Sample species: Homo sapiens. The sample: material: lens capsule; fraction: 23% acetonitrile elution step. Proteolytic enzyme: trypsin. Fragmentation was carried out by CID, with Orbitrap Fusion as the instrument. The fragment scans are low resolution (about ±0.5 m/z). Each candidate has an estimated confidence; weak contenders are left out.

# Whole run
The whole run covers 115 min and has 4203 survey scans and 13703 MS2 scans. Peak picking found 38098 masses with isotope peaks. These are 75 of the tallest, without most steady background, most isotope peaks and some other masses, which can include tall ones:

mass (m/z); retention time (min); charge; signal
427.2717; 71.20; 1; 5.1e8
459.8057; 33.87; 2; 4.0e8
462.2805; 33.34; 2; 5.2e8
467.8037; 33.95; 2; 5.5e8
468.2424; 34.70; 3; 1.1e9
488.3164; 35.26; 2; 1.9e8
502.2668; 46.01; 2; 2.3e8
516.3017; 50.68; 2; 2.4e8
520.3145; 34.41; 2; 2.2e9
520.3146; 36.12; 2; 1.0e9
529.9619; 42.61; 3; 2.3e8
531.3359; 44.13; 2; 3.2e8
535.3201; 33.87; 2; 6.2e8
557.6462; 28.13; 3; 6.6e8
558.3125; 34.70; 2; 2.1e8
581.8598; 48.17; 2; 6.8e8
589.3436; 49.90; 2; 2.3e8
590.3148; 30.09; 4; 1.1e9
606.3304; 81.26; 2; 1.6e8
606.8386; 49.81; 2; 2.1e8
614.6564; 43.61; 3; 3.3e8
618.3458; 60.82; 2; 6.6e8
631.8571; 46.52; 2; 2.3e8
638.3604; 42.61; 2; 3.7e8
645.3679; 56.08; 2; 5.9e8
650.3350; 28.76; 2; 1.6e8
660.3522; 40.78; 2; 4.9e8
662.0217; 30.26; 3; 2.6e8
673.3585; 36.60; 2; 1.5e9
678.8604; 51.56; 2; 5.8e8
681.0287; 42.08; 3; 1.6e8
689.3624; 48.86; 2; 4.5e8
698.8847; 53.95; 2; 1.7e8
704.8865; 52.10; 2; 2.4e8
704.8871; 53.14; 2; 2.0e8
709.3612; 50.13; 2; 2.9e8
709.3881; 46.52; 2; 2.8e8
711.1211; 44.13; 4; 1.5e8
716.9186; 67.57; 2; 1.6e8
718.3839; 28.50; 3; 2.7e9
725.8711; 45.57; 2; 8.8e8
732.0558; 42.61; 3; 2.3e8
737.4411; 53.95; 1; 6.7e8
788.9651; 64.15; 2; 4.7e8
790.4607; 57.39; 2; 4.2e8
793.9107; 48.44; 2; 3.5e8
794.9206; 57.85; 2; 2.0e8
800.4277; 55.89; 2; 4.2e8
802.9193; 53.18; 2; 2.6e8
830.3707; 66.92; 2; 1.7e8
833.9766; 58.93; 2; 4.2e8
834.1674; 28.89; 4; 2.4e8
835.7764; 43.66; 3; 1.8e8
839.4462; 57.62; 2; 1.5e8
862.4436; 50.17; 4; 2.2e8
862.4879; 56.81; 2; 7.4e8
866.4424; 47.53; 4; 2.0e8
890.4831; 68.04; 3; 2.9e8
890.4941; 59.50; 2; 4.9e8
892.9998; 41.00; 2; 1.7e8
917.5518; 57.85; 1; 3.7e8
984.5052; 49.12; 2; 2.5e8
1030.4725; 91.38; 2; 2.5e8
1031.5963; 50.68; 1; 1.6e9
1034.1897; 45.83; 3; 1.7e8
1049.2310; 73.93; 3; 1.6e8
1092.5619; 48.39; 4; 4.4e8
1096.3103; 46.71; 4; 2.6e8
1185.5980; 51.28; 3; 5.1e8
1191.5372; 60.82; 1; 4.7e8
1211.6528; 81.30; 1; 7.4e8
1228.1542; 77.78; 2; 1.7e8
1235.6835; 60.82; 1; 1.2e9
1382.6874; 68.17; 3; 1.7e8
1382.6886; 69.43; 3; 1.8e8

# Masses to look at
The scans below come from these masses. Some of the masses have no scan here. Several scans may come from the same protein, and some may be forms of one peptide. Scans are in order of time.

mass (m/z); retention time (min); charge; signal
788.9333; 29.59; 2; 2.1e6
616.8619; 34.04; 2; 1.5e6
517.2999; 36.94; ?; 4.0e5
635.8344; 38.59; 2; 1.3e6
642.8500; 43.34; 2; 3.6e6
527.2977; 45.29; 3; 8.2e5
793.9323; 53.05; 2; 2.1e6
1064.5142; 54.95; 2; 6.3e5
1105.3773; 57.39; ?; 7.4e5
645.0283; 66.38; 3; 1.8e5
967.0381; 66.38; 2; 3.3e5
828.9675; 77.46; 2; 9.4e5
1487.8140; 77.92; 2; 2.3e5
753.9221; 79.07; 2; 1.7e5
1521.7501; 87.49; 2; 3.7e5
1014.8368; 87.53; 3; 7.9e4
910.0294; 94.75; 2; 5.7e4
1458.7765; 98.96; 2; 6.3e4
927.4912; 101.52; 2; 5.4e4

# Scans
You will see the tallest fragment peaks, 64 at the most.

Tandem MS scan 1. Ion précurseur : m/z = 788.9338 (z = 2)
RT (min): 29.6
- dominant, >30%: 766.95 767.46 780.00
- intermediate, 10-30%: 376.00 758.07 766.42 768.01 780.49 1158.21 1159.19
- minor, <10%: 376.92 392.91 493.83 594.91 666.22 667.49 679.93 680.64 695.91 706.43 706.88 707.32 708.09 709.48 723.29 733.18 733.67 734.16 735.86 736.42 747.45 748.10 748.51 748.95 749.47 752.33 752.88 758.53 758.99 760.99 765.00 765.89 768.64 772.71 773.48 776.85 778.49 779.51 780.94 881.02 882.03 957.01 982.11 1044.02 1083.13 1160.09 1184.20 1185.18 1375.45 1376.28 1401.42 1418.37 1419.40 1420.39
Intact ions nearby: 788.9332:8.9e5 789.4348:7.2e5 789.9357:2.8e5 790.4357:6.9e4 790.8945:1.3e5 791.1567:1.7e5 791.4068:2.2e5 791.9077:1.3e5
Labelled peaks: 376.00 is y1 | 376.92 is y1 isotope | 392.91 is b1 | 493.83 is b2 | 594.91 is b3 | 695.91 is b4 | 707.32 is y4 | 765.00 is b5-18 | 780.00 is precursor-18(2+) | 780.49 is precursor-17(2+) | 957.01 is b7 | 982.11 is y7
Peptide: [TMT6plex]-YTTTSSSSR[Deamidated]K[TMT6plex]
ID confidence: likely
From: Keratin, type II cytoskeletal 6A (KRT6A, P02538) (or a close relative), a common contaminant, if the peptide is right

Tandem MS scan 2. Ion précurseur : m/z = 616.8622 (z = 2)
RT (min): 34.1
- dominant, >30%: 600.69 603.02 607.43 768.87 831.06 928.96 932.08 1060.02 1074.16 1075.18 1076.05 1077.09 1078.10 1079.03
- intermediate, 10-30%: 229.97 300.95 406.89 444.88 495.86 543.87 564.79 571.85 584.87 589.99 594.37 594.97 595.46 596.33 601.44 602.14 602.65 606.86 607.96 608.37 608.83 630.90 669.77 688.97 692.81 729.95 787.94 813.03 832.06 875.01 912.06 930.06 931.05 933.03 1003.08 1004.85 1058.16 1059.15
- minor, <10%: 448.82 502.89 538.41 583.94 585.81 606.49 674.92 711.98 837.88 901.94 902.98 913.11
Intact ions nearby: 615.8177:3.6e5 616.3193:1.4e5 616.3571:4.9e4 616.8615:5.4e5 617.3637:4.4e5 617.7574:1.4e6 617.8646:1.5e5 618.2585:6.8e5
Labelled peaks: 300.95 is b1 | 444.88 is b3 | 502.89 is y4 | 543.87 is b4 | 583.94 is y5-18 | 602.14 is y5 | 607.43 is precursor-18(2+) | 630.90 is b5 | 688.97 is y6 | 711.98 is b6-18 | 729.95 is b6 | 813.03 is b7-18 | 831.06 is b7 | 832.06 is b7 isotope | 875.01 is y8 | 932.08 is y9 | 933.03 is y9 isotope | 1058.16 is b9 | 1059.15 is b9 isotope
Peptide: [TMT6plex]-AGSVSVTVQR
ID confidence: near certain
From: Extracellular matrix organizing protein FRAS1 (FRAS1, Q86XX4)

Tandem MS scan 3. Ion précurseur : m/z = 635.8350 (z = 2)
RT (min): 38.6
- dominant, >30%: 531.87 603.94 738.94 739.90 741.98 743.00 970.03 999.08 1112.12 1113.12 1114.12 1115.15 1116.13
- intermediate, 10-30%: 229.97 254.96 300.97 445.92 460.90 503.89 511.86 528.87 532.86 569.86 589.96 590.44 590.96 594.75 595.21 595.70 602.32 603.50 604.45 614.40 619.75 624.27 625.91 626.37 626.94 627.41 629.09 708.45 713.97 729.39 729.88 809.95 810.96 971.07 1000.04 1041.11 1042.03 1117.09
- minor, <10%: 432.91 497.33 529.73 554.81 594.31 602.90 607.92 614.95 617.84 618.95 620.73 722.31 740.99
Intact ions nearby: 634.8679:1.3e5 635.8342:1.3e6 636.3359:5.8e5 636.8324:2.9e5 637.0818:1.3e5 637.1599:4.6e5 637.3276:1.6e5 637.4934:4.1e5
Labelled peaks: 300.97 is b1 | 432.91 is a2 | 460.90 is b2 | 503.89 is a3 | 511.86 is y4-17 | 528.87 is y4 | 529.73 is y4 isotope | 531.87 is b3 | 532.86 is b3 isotope | 626.37 is precursor-18(2+) | 629.09 is b4 | 738.94 is y6 | 739.90 is y6 isotope | 741.98 is b5 | 743.00 is b5 isotope | 809.95 is y7 | 810.96 is y7 isotope | 970.03 is y8 | 971.07 is y8 isotope | 999.08 is b7 | 1000.04 is b7 isotope
Peptide: [TMT6plex]-AC[Carbamidomethyl]APLPC[Carbamidomethyl]PR
ID confidence: very likely
From: A disintegrin and metalloproteinase with thrombospondin motifs 16 (ADAMTS16, Q8TE57)

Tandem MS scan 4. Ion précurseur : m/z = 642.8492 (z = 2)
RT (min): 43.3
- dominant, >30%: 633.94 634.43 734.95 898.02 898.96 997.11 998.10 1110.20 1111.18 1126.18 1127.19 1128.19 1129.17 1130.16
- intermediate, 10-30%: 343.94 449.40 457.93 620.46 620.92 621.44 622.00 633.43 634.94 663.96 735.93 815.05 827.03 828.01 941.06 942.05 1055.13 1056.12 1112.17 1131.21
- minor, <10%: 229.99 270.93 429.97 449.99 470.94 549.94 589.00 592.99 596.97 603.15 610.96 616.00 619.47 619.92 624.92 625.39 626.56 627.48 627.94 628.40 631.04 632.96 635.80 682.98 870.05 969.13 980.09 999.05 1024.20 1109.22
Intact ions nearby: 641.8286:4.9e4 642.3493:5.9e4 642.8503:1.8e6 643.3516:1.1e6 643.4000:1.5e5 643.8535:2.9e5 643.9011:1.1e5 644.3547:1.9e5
Labelled peaks: 343.94 is b1 | 429.97 is a2 | 457.93 is b2 | 470.94 is y7(2+) | 549.94 is y4 | 592.99 is a3 | 620.92 is b3 | 633.94 is precursor-18(2+) | 634.43 is precursor-17(2+) | 663.96 is y5 | 734.95 is b4 | 735.93 is b4 isotope | 827.03 is y6 | 828.01 is y6 isotope | 870.05 is a5 | 898.02 is b5 | 898.96 is b5 isotope | 941.06 is y7 | 942.05 is y7 isotope | 969.13 is a6 | 980.09 is b6-17 | 997.11 is b6 | 998.10 is b6 isotope | 1110.20 is b7 | 1111.18 is b7 isotope
Peptide: [TMT6plex]-NNYNYVIR
ID confidence: near certain
From: Secreted frizzled-related protein 3 (FRZB, Q92765)

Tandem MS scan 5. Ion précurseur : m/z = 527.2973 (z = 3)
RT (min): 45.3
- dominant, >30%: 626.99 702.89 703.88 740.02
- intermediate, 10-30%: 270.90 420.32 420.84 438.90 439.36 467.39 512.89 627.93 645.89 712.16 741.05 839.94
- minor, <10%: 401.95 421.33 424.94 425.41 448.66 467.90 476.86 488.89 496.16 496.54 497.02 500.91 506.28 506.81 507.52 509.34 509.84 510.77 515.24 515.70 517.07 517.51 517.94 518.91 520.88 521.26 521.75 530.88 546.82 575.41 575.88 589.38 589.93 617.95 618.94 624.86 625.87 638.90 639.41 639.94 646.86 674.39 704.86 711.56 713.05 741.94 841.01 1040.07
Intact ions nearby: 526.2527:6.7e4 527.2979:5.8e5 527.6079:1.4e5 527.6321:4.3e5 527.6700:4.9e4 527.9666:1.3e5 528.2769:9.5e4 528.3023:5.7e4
Labelled peaks: 401.95 is y4 | 420.32 is y8(2+) | 438.90 is b6(2+) | 467.39 is b7(2+) | 476.86 is y9(2+) | 512.89 is b3 or y5-18 | 530.88 is y5 | 618.94 is y12(2+) | 626.99 is b4 | 627.93 is b4 isotope | 645.89 is y6 | 646.86 is y6 isotope | 702.89 is y7 | 703.88 is y7 isotope | 712.16 is a5 | 740.02 is b5 | 741.05 is b5 isotope | 839.94 is y8 | 841.01 is y8 isotope
Peptide: [TMT6plex]-LIGNIHGN[Deamidated]EVAGR
ID confidence: likely
From: Isoform 2 of Carboxypeptidase Z (CPZ, Q66K79-2) (or a close relative), if the peptide is right

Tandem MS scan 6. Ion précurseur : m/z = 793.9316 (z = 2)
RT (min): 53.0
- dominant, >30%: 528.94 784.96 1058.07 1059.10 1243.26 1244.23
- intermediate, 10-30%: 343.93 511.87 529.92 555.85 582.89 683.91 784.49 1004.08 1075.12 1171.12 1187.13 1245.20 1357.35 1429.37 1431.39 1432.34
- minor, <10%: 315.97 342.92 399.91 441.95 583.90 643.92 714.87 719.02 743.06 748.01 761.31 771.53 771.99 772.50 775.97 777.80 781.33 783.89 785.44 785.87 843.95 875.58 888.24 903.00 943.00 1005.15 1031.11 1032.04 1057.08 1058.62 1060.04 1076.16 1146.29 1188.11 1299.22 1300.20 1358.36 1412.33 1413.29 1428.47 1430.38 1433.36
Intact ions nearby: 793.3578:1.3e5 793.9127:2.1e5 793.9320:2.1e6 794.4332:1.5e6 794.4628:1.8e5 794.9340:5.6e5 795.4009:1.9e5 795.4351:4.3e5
Labelled peaks: 343.93 is b1 | 511.87 is b3 | 528.94 is y4 | 529.92 is y4 isotope | 582.89 is b4 | 583.90 is b4 isotope | 643.92 is y5 | 683.91 is b5 | 743.06 is y6 | 784.49 is precursor-18(2+) | 843.95 is b6 | 903.00 is y7 | 943.00 is b7 | 1004.08 is y8 | 1005.15 is y8 isotope | 1057.08 is y9-18 | 1058.07 is b8 | 1075.12 is y9 | 1076.16 is y9 isotope | 1146.29 is y10 | 1171.12 is b9 | 1243.26 is y11 | 1244.23 is y11 isotope | 1299.22 is b10 | 1300.20 is b10 isotope | 1412.33 is b11 | 1413.29 is b11 isotope
Peptide: [TMT6plex]-NPAATC[Carbamidomethyl]VDLQLR
ID confidence: near certain
From: Isoform 2 of Carboxypeptidase Z (CPZ, Q66K79-2)

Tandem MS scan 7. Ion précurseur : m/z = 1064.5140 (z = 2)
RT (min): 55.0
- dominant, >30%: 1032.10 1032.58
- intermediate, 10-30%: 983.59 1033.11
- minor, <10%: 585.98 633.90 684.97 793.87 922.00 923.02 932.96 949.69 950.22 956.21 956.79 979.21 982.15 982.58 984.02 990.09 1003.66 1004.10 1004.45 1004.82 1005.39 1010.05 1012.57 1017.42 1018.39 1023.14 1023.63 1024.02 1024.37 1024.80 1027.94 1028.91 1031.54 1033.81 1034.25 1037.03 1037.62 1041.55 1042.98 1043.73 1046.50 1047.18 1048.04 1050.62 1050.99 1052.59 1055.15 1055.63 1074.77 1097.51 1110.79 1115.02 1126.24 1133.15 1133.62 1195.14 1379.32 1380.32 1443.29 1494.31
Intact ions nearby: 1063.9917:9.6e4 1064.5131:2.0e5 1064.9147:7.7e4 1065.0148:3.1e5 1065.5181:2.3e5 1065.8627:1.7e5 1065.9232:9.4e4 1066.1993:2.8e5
Labelled peaks: 585.98 is b3 | 633.90 is y5 | 684.97 is b4 | 793.87 is y6 | 922.00 is y8 | 923.02 is y8 isotope | 1195.14 is y10 | 1443.29 is y12 | 1494.31 is b11
Peptide: [TMT6plex]-EVQVTM[Oxidation]C[Carbamidomethyl]IGAC[Carbamidomethyl]PSQFR
ID confidence: long shot
From: Growth/differentiation factor 15 (GDF15, Q99988), if the peptide is right

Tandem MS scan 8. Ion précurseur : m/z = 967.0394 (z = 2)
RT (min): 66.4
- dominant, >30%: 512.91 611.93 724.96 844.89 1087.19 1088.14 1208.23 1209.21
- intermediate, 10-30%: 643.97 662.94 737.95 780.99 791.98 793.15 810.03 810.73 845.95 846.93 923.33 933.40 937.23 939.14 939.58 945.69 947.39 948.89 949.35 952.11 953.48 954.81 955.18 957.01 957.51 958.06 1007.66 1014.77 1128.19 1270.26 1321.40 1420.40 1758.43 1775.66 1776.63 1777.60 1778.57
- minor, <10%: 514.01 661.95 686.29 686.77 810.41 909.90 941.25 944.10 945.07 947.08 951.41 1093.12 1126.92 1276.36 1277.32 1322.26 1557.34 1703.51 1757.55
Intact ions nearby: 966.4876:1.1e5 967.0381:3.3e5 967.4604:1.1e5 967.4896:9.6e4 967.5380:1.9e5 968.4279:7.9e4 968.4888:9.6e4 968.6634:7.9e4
Labelled peaks: 512.91 is b3 | 514.01 is b3 isotope | 611.93 is b4 | 662.94 is y4 | 724.96 is b5 | 791.98 is y5 | 923.33 is b7 | 939.14 is y6 | 1093.12 is y8-18 | 1208.23 is y9 | 1209.21 is y9 isotope | 1270.26 is b10 | 1321.40 is y10 | 1322.26 is y10 isotope | 1420.40 is y11 | 1557.34 is b13
Peptide: [TMT6plex]-PGEVLPTAFEASEK[TMT6plex]
ID confidence: near certain
From: Tubulointerstitial nephritis antigen-like (TINAGL1, Q9GZM7)

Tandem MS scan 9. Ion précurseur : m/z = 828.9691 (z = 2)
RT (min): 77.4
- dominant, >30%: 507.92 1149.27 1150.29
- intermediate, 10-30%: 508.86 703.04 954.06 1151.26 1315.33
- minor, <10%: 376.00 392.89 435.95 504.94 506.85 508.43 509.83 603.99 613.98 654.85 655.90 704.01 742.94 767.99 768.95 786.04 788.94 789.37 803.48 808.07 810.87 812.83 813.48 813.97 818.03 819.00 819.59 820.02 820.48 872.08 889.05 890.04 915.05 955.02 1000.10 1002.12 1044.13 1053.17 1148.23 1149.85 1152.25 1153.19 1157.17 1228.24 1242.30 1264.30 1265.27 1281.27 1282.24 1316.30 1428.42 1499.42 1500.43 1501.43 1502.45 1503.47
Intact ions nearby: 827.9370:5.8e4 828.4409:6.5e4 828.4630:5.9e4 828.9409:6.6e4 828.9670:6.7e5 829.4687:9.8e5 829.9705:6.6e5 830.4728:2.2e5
Labelled peaks: 376.00 is y1 | 392.89 is b1 | 504.94 is y2 | 507.92 is b2 | 603.99 is y3 | 654.85 is b3 | 655.90 is b3 isotope | 703.04 is y4 | 704.01 is y4 isotope | 767.99 is b4 | 818.03 is y5 | 819.00 is y5 isotope | 819.59 is precursor-18(2+) | 872.08 is y6-17 | 889.05 is y6 | 890.04 is y6 isotope | 954.06 is b6 | 955.02 is b6 isotope | 1053.17 is b7 | 1149.27 is y8 | 1152.25 is b8 | 1153.19 is b8 isotope | 1264.30 is y9 | 1265.27 is y9 isotope | 1281.27 is b9 | 1282.24 is b9 isotope
Peptide: [TMT6plex]-YN[Deamidated]FIADVVEK[TMT6plex]
ID confidence: near certain
From: Serine protease HTRA1 (HTRA1, Q92743) (or a close relative)

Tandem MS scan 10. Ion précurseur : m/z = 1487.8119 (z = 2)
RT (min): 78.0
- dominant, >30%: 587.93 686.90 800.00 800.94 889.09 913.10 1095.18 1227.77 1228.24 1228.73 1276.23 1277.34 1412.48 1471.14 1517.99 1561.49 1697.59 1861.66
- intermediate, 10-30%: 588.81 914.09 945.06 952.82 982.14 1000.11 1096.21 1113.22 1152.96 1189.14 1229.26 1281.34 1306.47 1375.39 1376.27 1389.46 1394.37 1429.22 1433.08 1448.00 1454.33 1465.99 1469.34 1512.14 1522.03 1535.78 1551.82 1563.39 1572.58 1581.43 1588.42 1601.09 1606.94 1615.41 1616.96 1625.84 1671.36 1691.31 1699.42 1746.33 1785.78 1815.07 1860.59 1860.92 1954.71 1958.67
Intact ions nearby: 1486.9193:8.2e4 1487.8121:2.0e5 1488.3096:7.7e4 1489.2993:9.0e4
Labelled peaks: 587.93 is b3 or y3 | 686.90 is b4 | 800.00 is b5 | 800.94 is b5 isotope | 889.09 is y6 | 913.10 is b6 | 914.09 is b6 isotope | 982.14 is b7-18 | 1000.11 is b7 | 1095.18 is b8-18 | 1113.22 is b8 | 1276.23 is y10 | 1375.39 is y11 | 1394.37 is b11-18 | 1412.48 is b11 | 1561.49 is y13 | 1581.43 is b13-17 | 1697.59 is b14 | 1860.59 is y16
Peptide: [TMT6plex]-ENDVIISINGQSVVSANDVSDVIK[TMT6plex] at M+1
ID confidence: near certain
From: Serine protease HTRA1 (HTRA1, Q92743)

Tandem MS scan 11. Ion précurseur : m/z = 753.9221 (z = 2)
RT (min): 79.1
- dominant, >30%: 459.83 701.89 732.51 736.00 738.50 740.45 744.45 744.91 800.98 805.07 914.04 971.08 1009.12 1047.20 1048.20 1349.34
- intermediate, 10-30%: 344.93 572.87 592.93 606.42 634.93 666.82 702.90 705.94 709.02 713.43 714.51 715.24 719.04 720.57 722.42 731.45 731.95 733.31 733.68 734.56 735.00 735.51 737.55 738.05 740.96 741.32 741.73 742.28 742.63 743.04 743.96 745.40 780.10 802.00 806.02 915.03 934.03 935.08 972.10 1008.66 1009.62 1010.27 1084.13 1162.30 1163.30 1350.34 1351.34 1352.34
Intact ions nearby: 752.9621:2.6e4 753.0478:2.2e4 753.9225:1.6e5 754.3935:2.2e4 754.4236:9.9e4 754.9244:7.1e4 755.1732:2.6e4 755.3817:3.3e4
Labelled peaks: 344.93 is b1 | 459.83 is b2 | 572.87 is b3 | 592.93 is y5 | 701.89 is b4 | 702.90 is b4 isotope | 705.94 is y6 | 744.45 is precursor-18(2+) | 800.98 is b5 | 802.00 is b5 isotope | 805.07 is y7 | 806.02 is y7 isotope | 914.04 is b6 | 915.03 is b6 isotope | 971.08 is b7 | 972.10 is b7 isotope | 1047.20 is y9 | 1048.20 is y9 isotope | 1084.13 is b8 | 1162.30 is y10 | 1163.30 is y10 isotope
Peptide: [TMT6plex]-DDLEVIGLTFR
ID confidence: very likely
From: Arrestin-C (ARR3, P36575)

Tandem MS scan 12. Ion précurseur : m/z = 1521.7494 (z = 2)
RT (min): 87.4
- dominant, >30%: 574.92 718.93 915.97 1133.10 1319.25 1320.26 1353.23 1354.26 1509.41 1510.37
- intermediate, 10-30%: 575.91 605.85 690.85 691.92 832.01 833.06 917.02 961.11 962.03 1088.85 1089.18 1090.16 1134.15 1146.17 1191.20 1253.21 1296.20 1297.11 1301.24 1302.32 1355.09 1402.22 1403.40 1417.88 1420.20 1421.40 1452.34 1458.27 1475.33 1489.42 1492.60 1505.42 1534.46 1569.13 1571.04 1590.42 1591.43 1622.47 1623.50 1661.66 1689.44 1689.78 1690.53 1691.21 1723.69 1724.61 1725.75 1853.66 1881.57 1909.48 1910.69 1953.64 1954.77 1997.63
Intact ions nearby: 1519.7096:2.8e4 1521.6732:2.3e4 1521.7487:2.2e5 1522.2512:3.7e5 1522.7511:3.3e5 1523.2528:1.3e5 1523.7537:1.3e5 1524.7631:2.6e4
Labelled peaks: 574.92 is y5 | 575.91 is y5 isotope | 605.85 is b3 | 718.93 is b4 | 832.01 is b5 | 833.06 is b5 isotope | 961.11 is b6 | 962.03 is b6 isotope | 1089.18 is b7 | 1133.10 is y10 | 1134.15 is y10 isotope | 1296.20 is y11 | 1301.24 is b9-18 | 1302.32 is b9-17 | 1319.25 is b9 | 1353.23 is y12 | 1354.26 is y12 isotope | 1402.22 is b10-18 | 1452.34 is y13 | 1505.42 is a11 | 1509.41 is y14 | 1590.42 is b12 | 1591.43 is b12 isotope | 1622.47 is y15 | 1623.50 is y15 isotope | 1689.44 is b13 | 1723.69 is y16 | 1909.48 is b15 | 1953.64 is y18
Peptide: [TMT6plex]-DFNLLEQTETLGVGYGC[Carbamidomethyl]PEDSLISR
ID confidence: near certain
From: Laminin subunit alpha-4 (LAMA4, Q16363)

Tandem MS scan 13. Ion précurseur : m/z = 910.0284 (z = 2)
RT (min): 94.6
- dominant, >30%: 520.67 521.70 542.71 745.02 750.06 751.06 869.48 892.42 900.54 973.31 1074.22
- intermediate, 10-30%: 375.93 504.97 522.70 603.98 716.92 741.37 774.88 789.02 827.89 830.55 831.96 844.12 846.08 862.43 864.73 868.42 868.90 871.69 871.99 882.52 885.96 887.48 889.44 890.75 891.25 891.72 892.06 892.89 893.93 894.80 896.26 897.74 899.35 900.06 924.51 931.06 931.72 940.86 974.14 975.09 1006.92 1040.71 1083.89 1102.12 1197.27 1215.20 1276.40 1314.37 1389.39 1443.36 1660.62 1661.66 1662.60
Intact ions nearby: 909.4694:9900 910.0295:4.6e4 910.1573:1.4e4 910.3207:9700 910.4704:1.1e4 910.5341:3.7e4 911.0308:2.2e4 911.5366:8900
Labelled peaks: 375.93 is y1 | 504.97 is y2 | 603.98 is y3 | 745.02 is b5 | 844.12 is b6 | 846.08 is y5 | 900.54 is precursor-18(2+) | 973.31 is b7 | 974.14 is b7 isotope | 975.09 is y6 | 1074.22 is y7 | 1102.12 is b8 | 1197.27 is b9-18 | 1215.20 is b9 | 1276.40 is y9 | 1314.37 is b10 | 1389.39 is y10 | 1443.36 is b11
Peptide: [TMT6plex]-SLLSDVEELVEK[TMT6plex]
ID confidence: near certain
From: Laminin subunit alpha-4 (LAMA4, Q16363)

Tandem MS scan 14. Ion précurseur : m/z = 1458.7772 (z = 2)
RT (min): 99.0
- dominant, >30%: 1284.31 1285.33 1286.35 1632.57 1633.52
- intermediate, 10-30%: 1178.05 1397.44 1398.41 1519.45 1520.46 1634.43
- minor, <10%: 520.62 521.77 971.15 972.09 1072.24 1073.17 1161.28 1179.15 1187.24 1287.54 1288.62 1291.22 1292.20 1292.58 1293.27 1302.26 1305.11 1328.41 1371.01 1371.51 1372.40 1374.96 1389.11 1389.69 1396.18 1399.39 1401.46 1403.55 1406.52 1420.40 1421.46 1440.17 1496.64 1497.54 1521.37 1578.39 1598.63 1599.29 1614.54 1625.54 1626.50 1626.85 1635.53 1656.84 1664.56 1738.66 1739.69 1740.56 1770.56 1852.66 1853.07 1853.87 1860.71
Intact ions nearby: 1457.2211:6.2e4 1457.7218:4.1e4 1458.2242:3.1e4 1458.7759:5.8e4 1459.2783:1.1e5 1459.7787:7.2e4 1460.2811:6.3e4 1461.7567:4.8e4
Labelled peaks: 971.15 is y8 | 1072.24 is y9 | 1187.24 is y10 | 1284.31 is y11 | 1285.33 is y11 isotope | 1291.22 is b12 | 1397.44 is y12 | 1398.41 is y12 isotope | 1420.40 is b13 | 1421.46 is b13 isotope | 1496.64 is y13 | 1497.54 is y13 isotope | 1519.45 is b14 | 1614.54 is b15-18 | 1625.54 is y14 | 1626.50 is y14 isotope | 1632.57 is b15 | 1738.66 is y15
Peptide: DFPDVISGAYIIEVIPDTPAEAGGLK[TMT6plex]
ID confidence: likely
From: Serine protease HTRA1 (HTRA1, Q92743), if the peptide is right

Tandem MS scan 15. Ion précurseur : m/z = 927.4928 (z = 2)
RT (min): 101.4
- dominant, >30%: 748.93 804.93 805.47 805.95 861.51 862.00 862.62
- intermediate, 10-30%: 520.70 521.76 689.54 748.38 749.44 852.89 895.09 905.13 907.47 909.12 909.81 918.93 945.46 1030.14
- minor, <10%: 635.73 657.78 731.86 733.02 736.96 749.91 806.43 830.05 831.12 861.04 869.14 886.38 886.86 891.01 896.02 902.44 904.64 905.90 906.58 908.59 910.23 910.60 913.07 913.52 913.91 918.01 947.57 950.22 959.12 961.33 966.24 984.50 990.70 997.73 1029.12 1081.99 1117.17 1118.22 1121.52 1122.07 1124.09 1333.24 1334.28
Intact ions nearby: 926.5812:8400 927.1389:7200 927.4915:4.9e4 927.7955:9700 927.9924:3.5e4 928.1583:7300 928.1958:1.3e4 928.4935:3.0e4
Labelled peaks: 736.96 is y6 | 830.05 is b5 | 895.09 is y8 | 896.02 is y8 isotope | 959.12 is b6 | 1030.14 is b7 | 1117.17 is b8
Peptide: [TMT6plex]-SWEVVEASSEYILL
ID confidence: long shot
From: Isoform 2 of Carboxypeptidase Z (CPZ, Q66K79-2) (or a close relative), if the peptide is right

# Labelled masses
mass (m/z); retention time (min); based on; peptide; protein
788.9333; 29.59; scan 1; [TMT6plex]-YTTTSSSSR[Deamidated]K[TMT6plex] (uncertain); KRT6A (or a close relative), a contaminant, if the peptide is right
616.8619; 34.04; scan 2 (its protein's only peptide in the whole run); [TMT6plex]-AGSVSVTVQR; FRAS1 (rests on one peptide)
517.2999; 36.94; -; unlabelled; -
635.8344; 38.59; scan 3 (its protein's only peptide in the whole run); [TMT6plex]-AC[Carbamidomethyl]APLPC[Carbamidomethyl]PR; ADAMTS16 (rests on one peptide)
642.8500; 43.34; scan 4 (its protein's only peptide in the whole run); [TMT6plex]-NNYNYVIR; FRZB (rests on one peptide)
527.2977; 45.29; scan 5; [TMT6plex]-LIGNIHGN[Deamidated]EVAGR (uncertain); CPZ (or a close relative), if the peptide is right
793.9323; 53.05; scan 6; [TMT6plex]-NPAATC[Carbamidomethyl]VDLQLR; CPZ
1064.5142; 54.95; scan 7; [TMT6plex]-EVQVTM[Oxidation]C[Carbamidomethyl]IGAC[Carbamidomethyl]PSQFR (only a guess); GDF15, if the peptide is right
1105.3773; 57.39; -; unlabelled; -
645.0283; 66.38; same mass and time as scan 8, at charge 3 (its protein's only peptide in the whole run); [TMT6plex]-PGEVLPTAFEASEK[TMT6plex]; TINAGL1 (rests on one peptide)
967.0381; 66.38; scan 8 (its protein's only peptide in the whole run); [TMT6plex]-PGEVLPTAFEASEK[TMT6plex]; TINAGL1 (rests on one peptide)
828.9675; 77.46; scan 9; [TMT6plex]-YN[Deamidated]FIADVVEK[TMT6plex]; HTRA1 (or a close relative)
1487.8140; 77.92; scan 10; [TMT6plex]-ENDVIISINGQSVVSANDVSDVIK[TMT6plex] at M+1; HTRA1
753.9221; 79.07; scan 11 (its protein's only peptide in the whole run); [TMT6plex]-DDLEVIGLTFR; ARR3 (rests on one peptide)
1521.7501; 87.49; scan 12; [TMT6plex]-DFNLLEQTETLGVGYGC[Carbamidomethyl]PEDSLISR; LAMA4
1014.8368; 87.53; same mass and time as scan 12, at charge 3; [TMT6plex]-DFNLLEQTETLGVGYGC[Carbamidomethyl]PEDSLISR; LAMA4
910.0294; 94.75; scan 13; [TMT6plex]-SLLSDVEELVEK[TMT6plex]; LAMA4
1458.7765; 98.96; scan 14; DFPDVISGAYIIEVIPDTPAEAGGLK[TMT6plex] (uncertain); HTRA1, if the peptide is right
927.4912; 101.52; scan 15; [TMT6plex]-SWEVVEASSEYILL (only a guess); CPZ (or a close relative), if the peptide is right

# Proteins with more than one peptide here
- Scans 9 and 10: 2 peptides of Serine protease HTRA1 (HTRA1, Q92743). These scans cover residues 169-178 and 430-453 of its 480 residues. 1 of the peptides could also come from a close relative. Scan 14 may belong here too.
- Scans 12 and 13: 2 peptides of Laminin subunit alpha-4 (LAMA4, Q16363). These scans cover residues 348-359 and 1211-1235 of its 1823 residues.